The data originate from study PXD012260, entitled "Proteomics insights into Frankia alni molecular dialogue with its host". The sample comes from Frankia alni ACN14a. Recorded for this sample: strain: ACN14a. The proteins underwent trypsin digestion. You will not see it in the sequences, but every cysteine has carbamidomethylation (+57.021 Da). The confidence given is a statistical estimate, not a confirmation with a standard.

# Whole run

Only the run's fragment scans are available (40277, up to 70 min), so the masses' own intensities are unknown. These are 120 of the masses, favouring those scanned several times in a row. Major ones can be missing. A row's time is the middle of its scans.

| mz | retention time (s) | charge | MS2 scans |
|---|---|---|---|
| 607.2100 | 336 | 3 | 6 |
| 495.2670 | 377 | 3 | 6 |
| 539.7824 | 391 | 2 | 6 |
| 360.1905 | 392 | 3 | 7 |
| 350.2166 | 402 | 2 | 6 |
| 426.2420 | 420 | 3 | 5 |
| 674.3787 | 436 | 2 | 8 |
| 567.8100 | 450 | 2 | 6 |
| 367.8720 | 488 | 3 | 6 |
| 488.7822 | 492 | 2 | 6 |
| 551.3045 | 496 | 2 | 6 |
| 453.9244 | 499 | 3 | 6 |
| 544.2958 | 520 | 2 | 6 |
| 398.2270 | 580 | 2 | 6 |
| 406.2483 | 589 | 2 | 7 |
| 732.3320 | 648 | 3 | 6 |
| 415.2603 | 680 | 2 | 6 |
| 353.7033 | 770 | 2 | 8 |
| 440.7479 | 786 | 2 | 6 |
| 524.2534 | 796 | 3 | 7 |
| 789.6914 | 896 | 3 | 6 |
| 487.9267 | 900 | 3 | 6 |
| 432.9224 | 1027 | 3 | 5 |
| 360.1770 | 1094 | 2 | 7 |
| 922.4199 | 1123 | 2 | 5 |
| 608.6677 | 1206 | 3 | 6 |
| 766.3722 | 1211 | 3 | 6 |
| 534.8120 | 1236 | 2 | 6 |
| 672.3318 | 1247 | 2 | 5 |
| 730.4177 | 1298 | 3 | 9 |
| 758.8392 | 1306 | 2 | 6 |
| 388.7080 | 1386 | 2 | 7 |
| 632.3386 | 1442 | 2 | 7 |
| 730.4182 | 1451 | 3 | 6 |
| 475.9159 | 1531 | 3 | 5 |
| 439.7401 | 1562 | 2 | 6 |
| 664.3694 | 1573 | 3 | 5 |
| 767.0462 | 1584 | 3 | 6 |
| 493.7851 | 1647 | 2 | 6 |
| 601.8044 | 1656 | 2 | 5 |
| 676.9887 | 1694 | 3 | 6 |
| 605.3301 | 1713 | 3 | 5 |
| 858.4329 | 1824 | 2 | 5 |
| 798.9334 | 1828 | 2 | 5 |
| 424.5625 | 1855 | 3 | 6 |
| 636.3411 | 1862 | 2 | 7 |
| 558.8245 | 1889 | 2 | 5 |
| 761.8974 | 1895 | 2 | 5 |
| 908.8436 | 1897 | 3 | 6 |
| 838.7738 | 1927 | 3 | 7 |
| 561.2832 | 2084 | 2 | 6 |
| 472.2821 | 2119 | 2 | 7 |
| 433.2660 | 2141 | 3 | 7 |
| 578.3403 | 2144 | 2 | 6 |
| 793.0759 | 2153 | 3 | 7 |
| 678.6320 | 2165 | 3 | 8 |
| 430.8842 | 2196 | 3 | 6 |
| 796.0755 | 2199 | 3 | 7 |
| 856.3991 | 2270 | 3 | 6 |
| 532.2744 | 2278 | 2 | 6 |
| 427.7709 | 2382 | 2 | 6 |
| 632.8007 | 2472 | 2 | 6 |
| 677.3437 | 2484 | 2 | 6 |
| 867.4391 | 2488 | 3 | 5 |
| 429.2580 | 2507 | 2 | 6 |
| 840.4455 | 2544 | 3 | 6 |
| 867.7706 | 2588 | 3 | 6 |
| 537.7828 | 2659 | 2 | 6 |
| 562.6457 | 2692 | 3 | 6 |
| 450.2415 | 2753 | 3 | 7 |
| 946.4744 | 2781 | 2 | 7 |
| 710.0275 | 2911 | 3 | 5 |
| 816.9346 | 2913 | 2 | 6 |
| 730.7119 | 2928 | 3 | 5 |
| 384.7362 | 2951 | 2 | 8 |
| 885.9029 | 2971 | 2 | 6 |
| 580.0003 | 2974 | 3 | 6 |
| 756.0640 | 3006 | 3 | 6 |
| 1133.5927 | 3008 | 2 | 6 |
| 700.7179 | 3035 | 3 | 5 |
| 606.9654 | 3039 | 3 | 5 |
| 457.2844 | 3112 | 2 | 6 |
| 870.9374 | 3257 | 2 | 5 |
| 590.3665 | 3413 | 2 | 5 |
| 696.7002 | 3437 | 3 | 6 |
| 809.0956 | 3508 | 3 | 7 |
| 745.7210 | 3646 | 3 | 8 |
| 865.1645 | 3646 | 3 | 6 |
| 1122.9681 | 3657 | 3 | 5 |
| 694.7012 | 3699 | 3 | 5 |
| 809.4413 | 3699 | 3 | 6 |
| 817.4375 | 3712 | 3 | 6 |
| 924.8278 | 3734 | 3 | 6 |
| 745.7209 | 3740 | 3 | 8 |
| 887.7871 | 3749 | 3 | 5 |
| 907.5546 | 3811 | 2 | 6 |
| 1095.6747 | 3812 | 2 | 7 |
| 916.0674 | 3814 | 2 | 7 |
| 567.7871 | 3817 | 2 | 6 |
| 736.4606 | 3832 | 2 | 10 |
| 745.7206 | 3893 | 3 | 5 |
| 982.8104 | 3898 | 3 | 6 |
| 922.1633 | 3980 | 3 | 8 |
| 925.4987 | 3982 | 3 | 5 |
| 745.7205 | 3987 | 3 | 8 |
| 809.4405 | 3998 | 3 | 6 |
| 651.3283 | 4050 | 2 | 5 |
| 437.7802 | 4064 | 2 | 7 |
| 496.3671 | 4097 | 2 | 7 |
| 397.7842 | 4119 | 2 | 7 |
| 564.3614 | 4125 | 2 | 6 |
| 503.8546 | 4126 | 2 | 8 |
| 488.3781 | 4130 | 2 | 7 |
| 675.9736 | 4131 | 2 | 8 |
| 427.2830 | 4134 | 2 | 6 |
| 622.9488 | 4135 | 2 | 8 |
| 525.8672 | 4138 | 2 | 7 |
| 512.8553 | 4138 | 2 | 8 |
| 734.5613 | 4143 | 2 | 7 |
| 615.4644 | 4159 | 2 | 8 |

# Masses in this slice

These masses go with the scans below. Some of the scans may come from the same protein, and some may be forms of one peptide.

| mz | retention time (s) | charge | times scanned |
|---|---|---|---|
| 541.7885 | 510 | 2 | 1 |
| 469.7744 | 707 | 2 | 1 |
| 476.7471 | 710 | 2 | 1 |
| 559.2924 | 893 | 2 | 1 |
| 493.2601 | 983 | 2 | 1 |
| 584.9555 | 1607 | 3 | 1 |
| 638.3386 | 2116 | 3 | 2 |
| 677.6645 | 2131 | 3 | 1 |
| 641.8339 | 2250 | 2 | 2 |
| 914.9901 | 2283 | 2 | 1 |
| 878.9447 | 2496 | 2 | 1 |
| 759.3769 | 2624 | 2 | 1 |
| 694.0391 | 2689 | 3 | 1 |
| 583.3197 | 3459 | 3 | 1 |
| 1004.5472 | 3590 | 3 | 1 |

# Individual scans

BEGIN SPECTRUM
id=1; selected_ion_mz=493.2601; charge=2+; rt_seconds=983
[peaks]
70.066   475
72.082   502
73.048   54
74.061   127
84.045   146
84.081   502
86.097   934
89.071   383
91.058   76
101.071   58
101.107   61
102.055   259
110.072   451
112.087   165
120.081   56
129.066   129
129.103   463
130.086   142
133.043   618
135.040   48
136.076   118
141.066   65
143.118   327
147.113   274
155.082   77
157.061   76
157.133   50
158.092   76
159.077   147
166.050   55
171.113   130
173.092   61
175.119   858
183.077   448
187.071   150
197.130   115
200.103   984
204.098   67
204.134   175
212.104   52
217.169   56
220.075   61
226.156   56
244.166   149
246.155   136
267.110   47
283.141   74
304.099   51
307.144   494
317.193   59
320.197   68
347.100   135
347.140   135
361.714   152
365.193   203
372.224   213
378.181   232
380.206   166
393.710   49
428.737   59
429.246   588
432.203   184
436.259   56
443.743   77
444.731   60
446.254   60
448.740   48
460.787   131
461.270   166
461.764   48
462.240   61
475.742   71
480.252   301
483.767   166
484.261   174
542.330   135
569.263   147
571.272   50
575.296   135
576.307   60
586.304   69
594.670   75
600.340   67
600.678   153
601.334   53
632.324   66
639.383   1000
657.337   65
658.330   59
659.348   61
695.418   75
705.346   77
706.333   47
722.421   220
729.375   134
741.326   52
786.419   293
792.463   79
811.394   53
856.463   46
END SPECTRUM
Proposed peptides:
1) AQM(ox)PLGPAGK - near certain, 99%
Fragment annotation: y7 at 639.383; b2 at 200.103; imm L/I at 86.097; y5 at 429.246; imm K-NH3 at 84.081; imm P at 70.066; y1-H2O at 129.103; b2-NH3 at 183.077; y8 at 786.419; y1 at 147.113; y8-CH4SO at 722.421; y4 at 372.224; y2 at 204.134; y8-CH4SO²⁺ at 361.714; imm Q-NH3 at 84.045; y1-NH3 at 130.086; y6 at 542.330; b3 at 347.140; b3-CH4SO at 283.141; y7²⁺ at 320.197; imm K at 101.107; imm Q at 101.071; internal-PLGPA at 436.259; y8²⁺ at 393.710

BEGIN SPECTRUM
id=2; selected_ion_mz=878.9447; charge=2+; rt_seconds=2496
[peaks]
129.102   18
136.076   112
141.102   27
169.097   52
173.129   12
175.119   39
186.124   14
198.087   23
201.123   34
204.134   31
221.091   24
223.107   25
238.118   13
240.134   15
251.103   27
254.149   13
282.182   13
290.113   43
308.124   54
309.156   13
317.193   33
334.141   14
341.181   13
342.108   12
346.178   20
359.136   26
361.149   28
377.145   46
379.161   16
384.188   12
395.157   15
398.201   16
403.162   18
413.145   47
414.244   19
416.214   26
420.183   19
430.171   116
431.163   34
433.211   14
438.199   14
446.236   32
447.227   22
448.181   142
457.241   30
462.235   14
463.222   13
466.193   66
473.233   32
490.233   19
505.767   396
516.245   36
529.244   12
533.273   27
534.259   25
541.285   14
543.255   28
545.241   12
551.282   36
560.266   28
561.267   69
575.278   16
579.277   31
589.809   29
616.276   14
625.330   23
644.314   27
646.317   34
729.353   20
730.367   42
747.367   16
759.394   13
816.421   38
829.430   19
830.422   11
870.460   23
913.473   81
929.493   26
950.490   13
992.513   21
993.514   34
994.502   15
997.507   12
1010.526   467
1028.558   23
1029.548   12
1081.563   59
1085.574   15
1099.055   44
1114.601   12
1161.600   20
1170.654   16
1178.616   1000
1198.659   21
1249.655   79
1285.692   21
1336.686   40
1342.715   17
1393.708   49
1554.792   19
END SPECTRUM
Proposed peptides:
1) ISYGSAPAPPGLAEEAAR - near certain, 99%
Fragment annotation: y12 at 1178.616; y10 at 1010.526; y10²⁺ at 505.767; imm Y at 136.076; y9 at 913.473; y13 at 1249.655; b6-H2O at 561.267; y11 at 1081.563; internal-SYG at 308.124; internal-AP at 169.097; y15 at 1393.708; internal-SYG-H2O at 290.113; y14 at 1336.686; y1 at 175.119; y8 at 816.421; a6 at 551.282; b2 at 201.123; y6 at 646.317; y3 at 317.193; y4 at 446.236; b6 at 579.277; y9²⁺ at 457.241; y12²⁺ at 589.809; internal-SY at 251.103; internal-AP-CO at 141.102; internal-SY-CO at 223.107; internal-YG at 221.091; y13²⁺ at 625.330; y10-H2O at 992.513; y12-NH3 at 1161.600; b3-H2O at 346.178; b8-H2O at 729.353; b5-H2O at 490.233; y5 at 575.278; b8 at 747.367; internal-YGSA at 379.161; internal-APA at 240.134; internal-SYGS at 395.157; y11²⁺ at 541.285; y7 at 759.394; a2 at 173.129

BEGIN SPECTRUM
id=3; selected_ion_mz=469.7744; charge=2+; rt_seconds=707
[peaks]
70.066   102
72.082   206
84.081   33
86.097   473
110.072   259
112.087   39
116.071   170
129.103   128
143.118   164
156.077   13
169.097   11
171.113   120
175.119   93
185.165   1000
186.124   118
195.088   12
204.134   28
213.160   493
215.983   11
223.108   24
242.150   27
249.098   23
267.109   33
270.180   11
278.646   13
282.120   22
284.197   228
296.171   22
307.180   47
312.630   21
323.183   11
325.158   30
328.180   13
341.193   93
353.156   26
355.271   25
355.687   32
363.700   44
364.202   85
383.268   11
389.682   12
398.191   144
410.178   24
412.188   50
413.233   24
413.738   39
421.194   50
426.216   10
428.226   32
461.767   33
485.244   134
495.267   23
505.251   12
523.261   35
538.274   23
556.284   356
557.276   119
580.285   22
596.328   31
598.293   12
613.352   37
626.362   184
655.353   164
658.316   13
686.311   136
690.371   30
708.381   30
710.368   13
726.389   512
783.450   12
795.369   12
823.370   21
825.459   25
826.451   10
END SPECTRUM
Proposed peptides:
1) LVAVAGSHGK - near certain, 99%
Fragment annotation: a2 at 185.165; y8 at 726.389; b2 at 213.160; imm L/I at 86.097; y6 at 556.284; imm H at 110.072; b3 at 284.197; imm V at 72.082; y7 at 655.353; internal-VA-CO at 143.118; y5 at 485.244; y1-H2O at 129.103; internal-VA at 171.113; y2-H2O at 186.124; y3 at 341.193; y8²⁺ at 363.700; imm K-NH3 at 84.081; y4 at 428.226; y8-H2O at 708.381; y2 at 204.134; internal-AVA at 242.150; internal-AGSH at 353.156; y9 at 825.459; a4 at 355.271; y9²⁺ at 413.233; y6-H2O at 538.274; internal-GSH at 282.120; y6²⁺ at 278.646; y7²⁺ at 328.180; internal-HG at 195.088; b4 at 383.268; y3-H2O at 323.183; internal-VAV at 270.180

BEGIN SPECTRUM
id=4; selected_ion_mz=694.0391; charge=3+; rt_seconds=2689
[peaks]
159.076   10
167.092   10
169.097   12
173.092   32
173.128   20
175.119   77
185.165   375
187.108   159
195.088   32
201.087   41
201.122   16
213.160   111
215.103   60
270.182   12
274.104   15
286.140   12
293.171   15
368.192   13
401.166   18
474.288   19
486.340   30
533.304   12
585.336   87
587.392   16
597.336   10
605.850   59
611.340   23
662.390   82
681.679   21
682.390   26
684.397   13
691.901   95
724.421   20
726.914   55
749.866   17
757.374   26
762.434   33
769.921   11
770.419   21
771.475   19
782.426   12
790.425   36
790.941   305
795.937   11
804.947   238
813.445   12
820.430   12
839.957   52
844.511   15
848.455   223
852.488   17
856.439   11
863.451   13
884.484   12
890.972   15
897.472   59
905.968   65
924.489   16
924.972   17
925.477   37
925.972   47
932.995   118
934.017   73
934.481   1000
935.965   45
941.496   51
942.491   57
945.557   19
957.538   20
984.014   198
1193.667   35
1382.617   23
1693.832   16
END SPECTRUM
Proposed peptides:
1) IVGDDGAELPRGEVGEIVVR - near certain, 99%
Fragment annotation: y18²⁺ at 934.481; a2 at 185.165; y15²⁺ at 790.941; y16²⁺ at 848.455; y19²⁺ at 984.014; b2 at 213.160; y12²⁺ at 662.390; y1 at 175.119; y17²⁺ at 905.968; y11²⁺ at 605.850; y13²⁺ at 726.914; y18-NH3²⁺ at 925.972; internal-AE at 201.087; y18-H2O²⁺ at 925.477; y11-NH3 at 1193.667; y14²⁺ at 762.434; internal-AE-CO at 173.092; y4 at 486.340; y9 at 957.538; y7 at 771.475; b3 at 270.182; y15-NH3²⁺ at 782.426; internal-GEV at 286.140; y11-NH3²⁺ at 597.336

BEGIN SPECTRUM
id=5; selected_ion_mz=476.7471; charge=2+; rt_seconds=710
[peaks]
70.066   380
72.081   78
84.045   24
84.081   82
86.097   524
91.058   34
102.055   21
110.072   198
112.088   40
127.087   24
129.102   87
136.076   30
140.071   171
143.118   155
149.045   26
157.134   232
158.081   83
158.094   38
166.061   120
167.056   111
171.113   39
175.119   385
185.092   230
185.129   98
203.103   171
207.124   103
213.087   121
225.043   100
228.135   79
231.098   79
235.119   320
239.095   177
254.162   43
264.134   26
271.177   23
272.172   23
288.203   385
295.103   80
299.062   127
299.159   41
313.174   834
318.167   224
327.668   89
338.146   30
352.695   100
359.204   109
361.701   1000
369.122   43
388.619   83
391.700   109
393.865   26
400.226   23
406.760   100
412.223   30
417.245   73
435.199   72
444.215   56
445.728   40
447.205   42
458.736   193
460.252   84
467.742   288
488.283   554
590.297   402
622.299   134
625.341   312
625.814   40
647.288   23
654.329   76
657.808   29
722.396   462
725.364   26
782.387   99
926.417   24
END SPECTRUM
Proposed peptides:
1) ETPHAEIR - near certain, 99%
Fragment annotation: y6²⁺ at 361.701; y5²⁺ at 313.174; y4 at 488.283; imm L/I at 86.097; y6 at 722.396; y1 at 175.119; y2 at 288.203; imm P at 70.066; internal-PH at 235.119; y5 at 625.341; parent-H2O²⁺ at 467.742; imm H at 110.072; a2 at 203.103; b2-H2O at 213.087; internal-PH-CO at 207.124; y6-H2O²⁺ at 352.695; b2 at 231.098; y3 at 417.245; internal-PHAE at 435.199; imm R-NH3 at 112.088; y1-NH3 at 158.094; y7²⁺ at 412.223; internal-HAE at 338.146; imm E-H2O at 84.045; y2-NH3 at 271.177; a1 at 102.055

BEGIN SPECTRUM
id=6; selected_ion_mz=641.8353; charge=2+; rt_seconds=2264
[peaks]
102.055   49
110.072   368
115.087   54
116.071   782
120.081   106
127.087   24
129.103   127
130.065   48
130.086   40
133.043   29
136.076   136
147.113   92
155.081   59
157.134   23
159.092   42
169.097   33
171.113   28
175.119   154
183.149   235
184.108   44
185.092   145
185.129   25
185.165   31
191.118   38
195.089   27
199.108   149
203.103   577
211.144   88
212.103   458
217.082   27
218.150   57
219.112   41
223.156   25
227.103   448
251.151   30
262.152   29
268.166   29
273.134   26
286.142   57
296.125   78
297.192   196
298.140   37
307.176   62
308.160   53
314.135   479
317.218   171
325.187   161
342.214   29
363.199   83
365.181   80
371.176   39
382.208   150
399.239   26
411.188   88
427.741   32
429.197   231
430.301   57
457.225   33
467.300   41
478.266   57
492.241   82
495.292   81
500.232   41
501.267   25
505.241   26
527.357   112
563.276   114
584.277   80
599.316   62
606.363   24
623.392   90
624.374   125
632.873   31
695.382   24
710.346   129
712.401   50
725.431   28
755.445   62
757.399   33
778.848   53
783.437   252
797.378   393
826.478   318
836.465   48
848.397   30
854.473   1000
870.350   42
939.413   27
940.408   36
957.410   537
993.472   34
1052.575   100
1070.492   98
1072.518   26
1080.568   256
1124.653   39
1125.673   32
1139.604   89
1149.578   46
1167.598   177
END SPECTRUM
Proposed peptides:
1) ELRAELAAPESP - near certain, 99%
Fragment annotation: b8 at 854.473; y1 at 116.071; y2 at 203.103; y3-H2O at 314.135; a8 at 826.478; b10 at 1080.568; b7 at 783.437; y4 at 429.197; b11 at 1167.598; b3-NH3 at 382.208; y2-H2O at 185.092; a10 at 1052.575; a11 at 1139.604; y4-H2O at 411.188; a7 at 755.445; b5 at 599.316; b6 at 712.401; a1 at 102.055; b8-H2O at 836.465; b11-H2O at 1149.578; y5 at 500.232; internal-APE at 298.140; b8²⁺ at 427.741; b3 at 399.239
Apparently also in the isolation window: GGPLCSFAETSR, 2+, precursor 641.30. Ions: y1 at 175.119; b3 at 212.103; y2 at 262.152; b4 at 325.187; y3 at 363.199; y4 at 492.241; y5 at 563.276; y6 at 710.346; y7 at 797.378; y8 at 957.410; y9 at 1070.492

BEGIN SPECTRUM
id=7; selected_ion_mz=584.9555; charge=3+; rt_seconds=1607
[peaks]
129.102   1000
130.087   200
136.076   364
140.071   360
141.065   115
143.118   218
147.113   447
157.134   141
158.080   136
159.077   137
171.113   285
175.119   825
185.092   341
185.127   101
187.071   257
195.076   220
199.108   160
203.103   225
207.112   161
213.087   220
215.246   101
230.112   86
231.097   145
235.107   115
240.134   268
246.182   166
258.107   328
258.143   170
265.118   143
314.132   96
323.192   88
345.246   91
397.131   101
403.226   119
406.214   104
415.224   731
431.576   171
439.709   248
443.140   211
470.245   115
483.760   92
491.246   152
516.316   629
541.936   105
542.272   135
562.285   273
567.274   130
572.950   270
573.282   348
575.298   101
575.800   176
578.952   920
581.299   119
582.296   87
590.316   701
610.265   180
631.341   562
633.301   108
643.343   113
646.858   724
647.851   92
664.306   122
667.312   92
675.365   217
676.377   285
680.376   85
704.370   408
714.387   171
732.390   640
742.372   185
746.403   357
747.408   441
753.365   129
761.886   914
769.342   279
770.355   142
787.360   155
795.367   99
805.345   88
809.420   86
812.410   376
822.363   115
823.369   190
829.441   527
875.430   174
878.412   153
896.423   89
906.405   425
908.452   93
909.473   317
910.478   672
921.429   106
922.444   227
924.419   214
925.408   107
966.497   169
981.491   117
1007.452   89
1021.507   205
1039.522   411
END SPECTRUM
Proposed peptides:
1) ETDDLGRHPTDLVER - near certain, 99%
Fragment annotation: parent-H2O³⁺ at 578.952; y13²⁺ at 761.886; y1 at 175.119; y7²⁺ at 415.224; y11²⁺ at 646.858; y10²⁺ at 590.316; y6 at 732.390; y4 at 516.316; y5 at 631.341; y7 at 829.441; b8-H2O at 906.405; y12²⁺ at 704.370; y14²⁺ at 812.410; internal-LG at 171.113; b7-H2O at 769.342; a2 at 203.103; b2-H2O at 213.087; internal-LG-CO at 143.118; b8 at 924.419; b4-H2O at 443.140; b11-H2O²⁺ at 610.265; y6-H2O at 714.387; y8 at 966.497; internal-PT at 199.108; b7 at 787.360; b2 at 231.097; y13-NH3²⁺ at 753.365; y3 at 403.226; y7-H2O²⁺ at 406.214; internal-PTD at 314.132; b12-NH3²⁺ at 667.312; y8²⁺ at 483.760; a8 at 896.423

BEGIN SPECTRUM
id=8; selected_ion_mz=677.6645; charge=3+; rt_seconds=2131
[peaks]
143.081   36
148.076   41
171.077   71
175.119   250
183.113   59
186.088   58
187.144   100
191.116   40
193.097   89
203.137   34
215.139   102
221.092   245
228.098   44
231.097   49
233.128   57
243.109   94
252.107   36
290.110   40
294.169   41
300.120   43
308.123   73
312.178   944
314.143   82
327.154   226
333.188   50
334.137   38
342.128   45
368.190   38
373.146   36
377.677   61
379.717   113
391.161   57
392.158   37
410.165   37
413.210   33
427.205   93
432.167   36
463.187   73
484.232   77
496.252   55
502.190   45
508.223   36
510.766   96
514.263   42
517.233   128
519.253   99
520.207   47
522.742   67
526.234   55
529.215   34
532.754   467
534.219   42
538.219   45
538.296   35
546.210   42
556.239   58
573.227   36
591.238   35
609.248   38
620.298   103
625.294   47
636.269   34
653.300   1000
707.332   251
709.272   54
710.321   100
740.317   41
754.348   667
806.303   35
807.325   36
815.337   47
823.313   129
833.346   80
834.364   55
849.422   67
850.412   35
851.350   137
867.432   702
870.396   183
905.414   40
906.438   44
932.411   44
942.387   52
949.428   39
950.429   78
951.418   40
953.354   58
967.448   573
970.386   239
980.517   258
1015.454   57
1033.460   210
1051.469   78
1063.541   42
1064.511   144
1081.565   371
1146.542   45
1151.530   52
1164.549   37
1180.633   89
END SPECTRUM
Proposed peptides:
1) YGSTEAGGQVTILTPEDHR - near certain, 99%
Fragment annotation: y5 at 653.300; y2 at 312.178; y7 at 867.432; y6 at 754.348; y9 at 1081.565; y8 at 980.517; y1 at 175.119; b2 at 221.092; y5²⁺ at 327.154; b11-H2O at 1033.460; b9 at 851.350; internal-TI at 215.139; internal-TI-CO at 187.144; internal-GGQ at 243.109; y3 at 427.205; a2 at 193.097; y10 at 1180.633; b9-H2O at 833.346; b11 at 1051.469; b10 at 950.429; b3 at 308.123; y7-H2O at 849.422; y6²⁺ at 377.677; internal-GQ at 186.088; b4-H2O at 391.161; internal-TE at 231.097; b5-H2O at 520.207; b12-H2O at 1146.542; b5 at 538.219; internal-PED at 342.128; b10-H2O at 932.411; y2-H2O at 294.169; b3-H2O at 290.110; b6 at 609.248; b12 at 1164.549; b6-H2O at 591.238; y7-NH3 at 850.412; y5-NH3 at 636.269
Apparently also in the isolation window: YMHNYNFPPYSTGETGR, 3+, precursor 678.63. Ions: y3 at 333.188; b3 at 432.167; y5 at 519.253; b4 at 546.210; y6 at 620.298; y7 at 707.332; b5 at 709.272; y8 at 870.396; y9 at 967.448; b7 at 970.386

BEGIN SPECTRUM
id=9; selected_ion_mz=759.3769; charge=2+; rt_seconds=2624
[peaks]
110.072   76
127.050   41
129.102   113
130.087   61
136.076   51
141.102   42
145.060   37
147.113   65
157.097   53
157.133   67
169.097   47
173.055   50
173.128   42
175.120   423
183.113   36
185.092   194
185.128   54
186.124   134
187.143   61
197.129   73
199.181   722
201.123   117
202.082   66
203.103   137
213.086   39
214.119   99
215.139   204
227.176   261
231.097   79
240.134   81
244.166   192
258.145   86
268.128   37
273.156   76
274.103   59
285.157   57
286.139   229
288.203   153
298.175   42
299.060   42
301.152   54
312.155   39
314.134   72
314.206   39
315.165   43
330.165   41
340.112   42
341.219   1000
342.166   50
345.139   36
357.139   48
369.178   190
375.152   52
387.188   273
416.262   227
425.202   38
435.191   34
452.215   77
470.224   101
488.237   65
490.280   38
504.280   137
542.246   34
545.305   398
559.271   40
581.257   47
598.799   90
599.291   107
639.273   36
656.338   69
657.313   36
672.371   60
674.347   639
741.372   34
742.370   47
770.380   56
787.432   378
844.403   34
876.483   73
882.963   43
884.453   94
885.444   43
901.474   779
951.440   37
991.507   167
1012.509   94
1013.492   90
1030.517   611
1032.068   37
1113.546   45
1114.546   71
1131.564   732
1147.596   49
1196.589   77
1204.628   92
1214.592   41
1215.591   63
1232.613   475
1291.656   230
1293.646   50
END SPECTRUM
Proposed peptides:
1) GDITTENLEEQLR - near certain, 99%
Fragment annotation: y7 at 901.474; y9 at 1131.564; y5 at 674.347; y8 at 1030.517; y10 at 1232.613; y1 at 175.120; y4 at 545.305; y6 at 787.432; b4 at 387.188; b3 at 286.139; y3 at 416.262; internal-IT at 215.139; internal-TT-H2O at 185.092; b4-H2O at 369.178; y2 at 288.203; internal-TT at 203.103; b5-H2O at 470.224; y8-H2O at 1012.509; y7-NH3 at 884.453; y8-NH3 at 1013.492; a3 at 258.145; internal-TE at 231.097; internal-IT-H2O at 197.129; y9-NH3 at 1114.546; y5-H2O at 656.338; b5 at 488.237; y10-NH3 at 1215.591; internal-IT-CO at 187.143; b2 at 173.055; y9-H2O at 1113.546; y10-H2O at 1214.592; internal-DIT at 330.165; internal-DIT-H2O at 312.155; internal-TE-H2O at 213.086; b3-H2O at 268.128; a2 at 145.060; internal-TEN at 345.139; b8 at 844.403
Apparently also in the isolation window: ILSGGVDSTALYPPK, 2+, precursor 759.41. Ions: y1 at 147.113; b2 at 227.176; y2 at 244.166; b3 at 314.206; y3 at 341.219; y4 at 504.280; y8 at 876.483; y9 at 991.507; y11 at 1147.596; y12 at 1204.628; y13 at 1291.656

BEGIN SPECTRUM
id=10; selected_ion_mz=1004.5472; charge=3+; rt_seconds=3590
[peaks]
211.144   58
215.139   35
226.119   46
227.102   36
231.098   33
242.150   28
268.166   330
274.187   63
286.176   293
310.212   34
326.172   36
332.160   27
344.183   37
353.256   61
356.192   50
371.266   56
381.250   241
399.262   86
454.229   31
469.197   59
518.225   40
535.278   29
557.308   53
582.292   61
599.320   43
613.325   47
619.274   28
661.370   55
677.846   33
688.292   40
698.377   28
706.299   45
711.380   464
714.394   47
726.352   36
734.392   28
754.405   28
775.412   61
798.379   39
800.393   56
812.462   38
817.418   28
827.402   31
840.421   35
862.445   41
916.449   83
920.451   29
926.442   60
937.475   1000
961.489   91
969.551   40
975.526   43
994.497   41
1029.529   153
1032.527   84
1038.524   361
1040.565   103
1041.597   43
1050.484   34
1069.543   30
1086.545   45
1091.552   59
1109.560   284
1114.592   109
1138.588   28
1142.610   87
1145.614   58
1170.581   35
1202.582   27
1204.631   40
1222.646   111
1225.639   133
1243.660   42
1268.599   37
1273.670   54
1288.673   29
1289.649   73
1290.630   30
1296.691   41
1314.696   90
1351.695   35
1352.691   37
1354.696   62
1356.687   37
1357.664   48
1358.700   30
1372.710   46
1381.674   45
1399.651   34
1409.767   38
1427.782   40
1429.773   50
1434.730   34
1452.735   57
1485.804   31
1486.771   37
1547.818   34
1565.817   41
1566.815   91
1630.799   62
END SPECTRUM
Proposed peptides: none found

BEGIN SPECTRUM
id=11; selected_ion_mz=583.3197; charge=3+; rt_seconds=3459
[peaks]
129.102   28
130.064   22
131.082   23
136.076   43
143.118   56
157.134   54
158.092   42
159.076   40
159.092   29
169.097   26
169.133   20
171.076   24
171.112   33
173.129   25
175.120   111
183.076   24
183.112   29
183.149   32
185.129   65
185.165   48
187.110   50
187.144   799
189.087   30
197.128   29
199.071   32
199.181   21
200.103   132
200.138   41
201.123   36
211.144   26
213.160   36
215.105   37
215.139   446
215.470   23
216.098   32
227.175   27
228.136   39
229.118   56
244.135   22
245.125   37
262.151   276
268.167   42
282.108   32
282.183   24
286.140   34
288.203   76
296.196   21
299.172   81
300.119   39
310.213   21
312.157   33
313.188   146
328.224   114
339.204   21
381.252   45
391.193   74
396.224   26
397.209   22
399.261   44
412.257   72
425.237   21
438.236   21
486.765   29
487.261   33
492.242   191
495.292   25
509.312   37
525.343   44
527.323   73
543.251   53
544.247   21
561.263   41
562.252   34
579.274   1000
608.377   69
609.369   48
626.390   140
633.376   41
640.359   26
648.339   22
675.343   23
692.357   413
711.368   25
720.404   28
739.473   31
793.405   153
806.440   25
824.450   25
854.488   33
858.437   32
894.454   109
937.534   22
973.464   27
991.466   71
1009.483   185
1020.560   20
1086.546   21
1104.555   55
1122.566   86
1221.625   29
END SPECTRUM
Proposed peptides:
1) TLLAQVLDTTISTESR - near certain, 99%
Fragment annotation: y5 at 579.274; a2 at 187.144; b2 at 215.139; y6 at 692.357; y2 at 262.151; y4 at 492.242; y9 at 1009.483; y7 at 793.405; internal-LAQ at 313.188; b6 at 626.390; internal-AQ at 200.103; b3 at 328.224; y1 at 175.120; y8 at 894.454; y10 at 1122.566; internal-AQV at 299.172; y3 at 391.193; b5 at 527.323; internal-LAQV at 412.257; y9-H2O at 991.466; b6-H2O at 608.377; internal-LA at 185.129; internal-LD at 229.118; y10-H2O at 1104.555; internal-LA-CO at 157.134; internal-VL-CO at 185.165; b4-H2O at 381.252; b4 at 399.261; y1-NH3 at 158.092; internal-QV-CO at 200.138; y5-H2O at 561.263; internal-QV at 228.136; y2-NH3 at 245.125; b5-H2O at 509.312; internal-VL at 213.160; internal-IS at 201.123; y5-NH3 at 562.252; b7 at 739.473; internal-ST at 189.087; y11 at 1221.625; b2-H2O at 197.128; internal-IS-H2O at 183.112; internal-LL at 227.175; internal-IS-CO at 173.129; internal-ST-H2O at 171.076; y12²⁺ at 675.343; y7²⁺ at 397.209; b9-H2O at 937.534; internal-LL-CO at 199.181; b3-H2O at 310.213

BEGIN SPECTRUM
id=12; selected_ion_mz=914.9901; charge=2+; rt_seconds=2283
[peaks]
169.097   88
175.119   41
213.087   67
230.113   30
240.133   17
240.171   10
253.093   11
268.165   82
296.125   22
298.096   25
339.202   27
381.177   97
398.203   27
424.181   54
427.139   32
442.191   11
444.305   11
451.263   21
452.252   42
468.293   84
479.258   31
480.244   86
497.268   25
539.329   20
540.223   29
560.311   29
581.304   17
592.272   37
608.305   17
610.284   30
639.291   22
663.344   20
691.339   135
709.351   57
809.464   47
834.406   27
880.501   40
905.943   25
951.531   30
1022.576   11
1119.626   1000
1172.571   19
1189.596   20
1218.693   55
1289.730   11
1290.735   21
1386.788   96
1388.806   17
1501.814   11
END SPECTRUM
Proposed peptides:
1) AGTPDPAVPAAAGAAAAPPVR picked at isotope +1 - near certain, 99%
Fragment annotation: y13 at 1119.626; b8-H2O at 691.339; internal-PDPA at 381.177; y16 at 1386.788; internal-PA at 169.097; internal-PDPAV at 480.244; y4 at 468.293; internal-PAV at 268.165; internal-PD at 213.087; b8 at 709.351; y14 at 1218.693; b5-H2O at 424.181; y9 at 809.464; y1 at 175.119; y10 at 880.501; b7-H2O at 592.272; b7 at 610.284; y11 at 951.531; b3 at 230.113; y13²⁺ at 560.311; internal-AVPA at 339.202; y15 iso1 at 1290.735; y4-NH3 at 451.263; y5 at 539.329; internal-PAA at 240.133; y15 at 1289.730; y17 at 1501.814; b5 at 442.191; y12 at 1022.576

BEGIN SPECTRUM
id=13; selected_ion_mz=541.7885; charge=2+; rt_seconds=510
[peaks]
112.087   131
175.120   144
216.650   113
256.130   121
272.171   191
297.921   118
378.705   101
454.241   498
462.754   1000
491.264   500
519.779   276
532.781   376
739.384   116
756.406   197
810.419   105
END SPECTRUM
Proposed peptides:
1) TGPAGAEARPR - near certain, 99%
Fragment annotation: y9²⁺ at 462.754; y10²⁺ at 491.264; y9-NH3²⁺ at 454.241; parent-H2O²⁺ at 532.781; y7 at 756.406; y2 at 272.171; y1 at 175.120; imm R-NH3 at 112.087; b3 at 256.130; y7-NH3 at 739.384; y8-NH3 at 810.419; y7²⁺ at 378.705

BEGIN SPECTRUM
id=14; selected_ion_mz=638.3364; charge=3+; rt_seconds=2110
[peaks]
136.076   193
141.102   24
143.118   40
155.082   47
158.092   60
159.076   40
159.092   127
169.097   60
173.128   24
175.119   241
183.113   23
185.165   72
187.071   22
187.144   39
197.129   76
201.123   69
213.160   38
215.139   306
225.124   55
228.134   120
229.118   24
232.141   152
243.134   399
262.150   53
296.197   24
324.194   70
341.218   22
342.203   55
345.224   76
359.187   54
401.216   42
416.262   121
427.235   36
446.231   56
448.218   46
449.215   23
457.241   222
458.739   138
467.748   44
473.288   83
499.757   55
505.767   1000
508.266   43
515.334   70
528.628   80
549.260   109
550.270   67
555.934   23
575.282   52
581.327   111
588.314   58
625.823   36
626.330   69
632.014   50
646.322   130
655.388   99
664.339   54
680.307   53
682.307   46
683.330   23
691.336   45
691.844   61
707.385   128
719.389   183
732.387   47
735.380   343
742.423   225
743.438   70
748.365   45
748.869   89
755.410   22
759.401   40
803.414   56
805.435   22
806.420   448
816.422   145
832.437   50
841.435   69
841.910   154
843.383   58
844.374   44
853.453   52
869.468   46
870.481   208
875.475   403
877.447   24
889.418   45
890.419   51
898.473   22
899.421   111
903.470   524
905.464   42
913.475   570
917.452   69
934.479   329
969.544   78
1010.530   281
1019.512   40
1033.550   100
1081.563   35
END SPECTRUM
Compared with scan 2, this peptide measures about 156.11 Da heavier. Recurring here: that scan's y6, y7, y8, y9, y9²⁺, y10, y10²⁺ and y11. Shifted by that mass: that scan's b6 to 735.380 (b7 here), b8 to 903.470 (b9 here).
Proposed peptides:
1) RISYGSAPAPPGLAEEAAR - near certain, 99%
Fragment annotation: y10²⁺ at 505.767; y9 at 913.475; b9 at 903.470; a9 at 875.475; b7 at 735.380; y10 at 1010.530; y1 at 175.119; y9²⁺ at 457.241; imm Y at 136.076; y8 at 816.422; y6 at 646.322; a7 at 707.385; y1-NH3 at 158.092; y4 at 446.231; b6 at 664.339; b7-H2O²⁺ at 359.187; y5 at 575.282; b8 at 832.437; y7 at 759.401; y11 at 1081.563

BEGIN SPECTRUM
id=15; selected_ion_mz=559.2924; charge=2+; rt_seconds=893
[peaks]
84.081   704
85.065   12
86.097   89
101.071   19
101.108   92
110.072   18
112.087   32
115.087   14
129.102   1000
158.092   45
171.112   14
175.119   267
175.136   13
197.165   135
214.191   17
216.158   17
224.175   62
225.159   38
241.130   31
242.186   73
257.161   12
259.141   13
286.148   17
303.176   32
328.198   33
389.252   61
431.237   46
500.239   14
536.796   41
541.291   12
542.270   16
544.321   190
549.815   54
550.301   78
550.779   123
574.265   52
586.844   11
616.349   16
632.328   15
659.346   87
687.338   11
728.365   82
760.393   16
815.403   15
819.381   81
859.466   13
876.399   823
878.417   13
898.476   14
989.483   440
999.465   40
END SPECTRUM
Proposed peptides:
1) KLGCDLQQR - near certain, 99%
Fragment annotation: y7 at 876.399; imm K-NH3 at 84.081; y8 at 989.483; y1 at 175.119; y4 at 544.321; parent-NH3²⁺ at 550.779; a1 at 101.108; imm L/I at 86.097; y5 at 659.346; y6 at 819.381; b2 at 242.186; b2-H2O at 224.175; b5 at 574.265; y3 at 431.237; y1-NH3 at 158.092; b2-NH3 at 225.159; y2 at 303.176; imm R-NH3 at 112.087; imm Q at 101.071; y2-NH3 at 286.148; a2 at 214.191; b7 at 815.403; internal-LG at 171.112
Apparently also in the isolation window: TRVQGADLTR, 2+, precursor 558.81. Ions: y3 at 389.252; b7 at 728.365; y7 at 760.393; y8 at 859.466

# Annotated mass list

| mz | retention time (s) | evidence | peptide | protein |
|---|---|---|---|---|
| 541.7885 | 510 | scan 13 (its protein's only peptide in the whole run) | TGPAGAEARPR | mqnA (rests on one peptide) |
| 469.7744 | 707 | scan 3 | LVAVAGSHGK | murC |
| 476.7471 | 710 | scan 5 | ETPHAEIR | Acyl-CoA synthetase (Long-chain-fatty-acid--CoA ligase) (Q0RKB4) |
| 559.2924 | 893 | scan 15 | KLGCDLQQR | Acyl-CoA synthetase (Long-chain-fatty-acid--CoA ligase) (Q0RKB4) |
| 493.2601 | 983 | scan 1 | AQM(ox)PLGPAGK | Acyl-CoA synthetase (Long-chain-fatty-acid--CoA ligase) (Q0RKB4) |
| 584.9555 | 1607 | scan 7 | ETDDLGRHPTDLVER | murC |
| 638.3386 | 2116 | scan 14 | RISYGSAPAPPGLAEEAAR | Acyl-CoA synthetase (Long-chain-fatty-acid--CoA ligase) (Q0RKB4) |
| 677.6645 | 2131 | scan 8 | YGSTEAGGQVTILTPEDHR | Acyl-CoA synthetase (Long-chain-fatty-acid--CoA ligase) (Q0RKB4) |
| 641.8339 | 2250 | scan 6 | ELRAELAAPESP | Acyl-CoA synthetase (Long-chain-fatty-acid--CoA ligase) (Q0RKB4) |
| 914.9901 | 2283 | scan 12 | AGTPDPAVPAAAGAAAAPPVR picked at isotope +1 | murC |
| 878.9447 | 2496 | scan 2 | ISYGSAPAPPGLAEEAAR | Acyl-CoA synthetase (Long-chain-fatty-acid--CoA ligase) (Q0RKB4) |
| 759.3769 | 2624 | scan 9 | GDITTENLEEQLR | Acyl-CoA synthetase (Long-chain-fatty-acid--CoA ligase) (Q0RKB4) |
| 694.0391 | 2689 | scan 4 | IVGDDGAELPRGEVGEIVVR | Acyl-CoA synthetase (Long-chain-fatty-acid--CoA ligase) (Q0RKB4) |
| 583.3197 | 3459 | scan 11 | TLLAQVLDTTISTESR | Acyl-CoA synthetase (Long-chain-fatty-acid--CoA ligase) (Q0RKB4) |
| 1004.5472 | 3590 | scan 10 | unknown | - |

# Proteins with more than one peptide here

- Scans 1, 2, 4, 5, 6, 8, 9, 11, 14 and 15: 10 peptides of Acyl-CoA synthetase (Long-chain-fatty-acid--CoA ligase) (FRAAL3400, Q0RKB4). These scans cover residues 182-197, 277-323, 339-366, 461-473, 493-502 and 507-518 of its 518 residues.
- Scans 3, 7 and 12: 3 peptides of UDP-N-acetylmuramate--L-alanine ligase (murC, Q0RNN9). These scans cover residues 114-123, 337-357 and 509-523 of its 588 residues.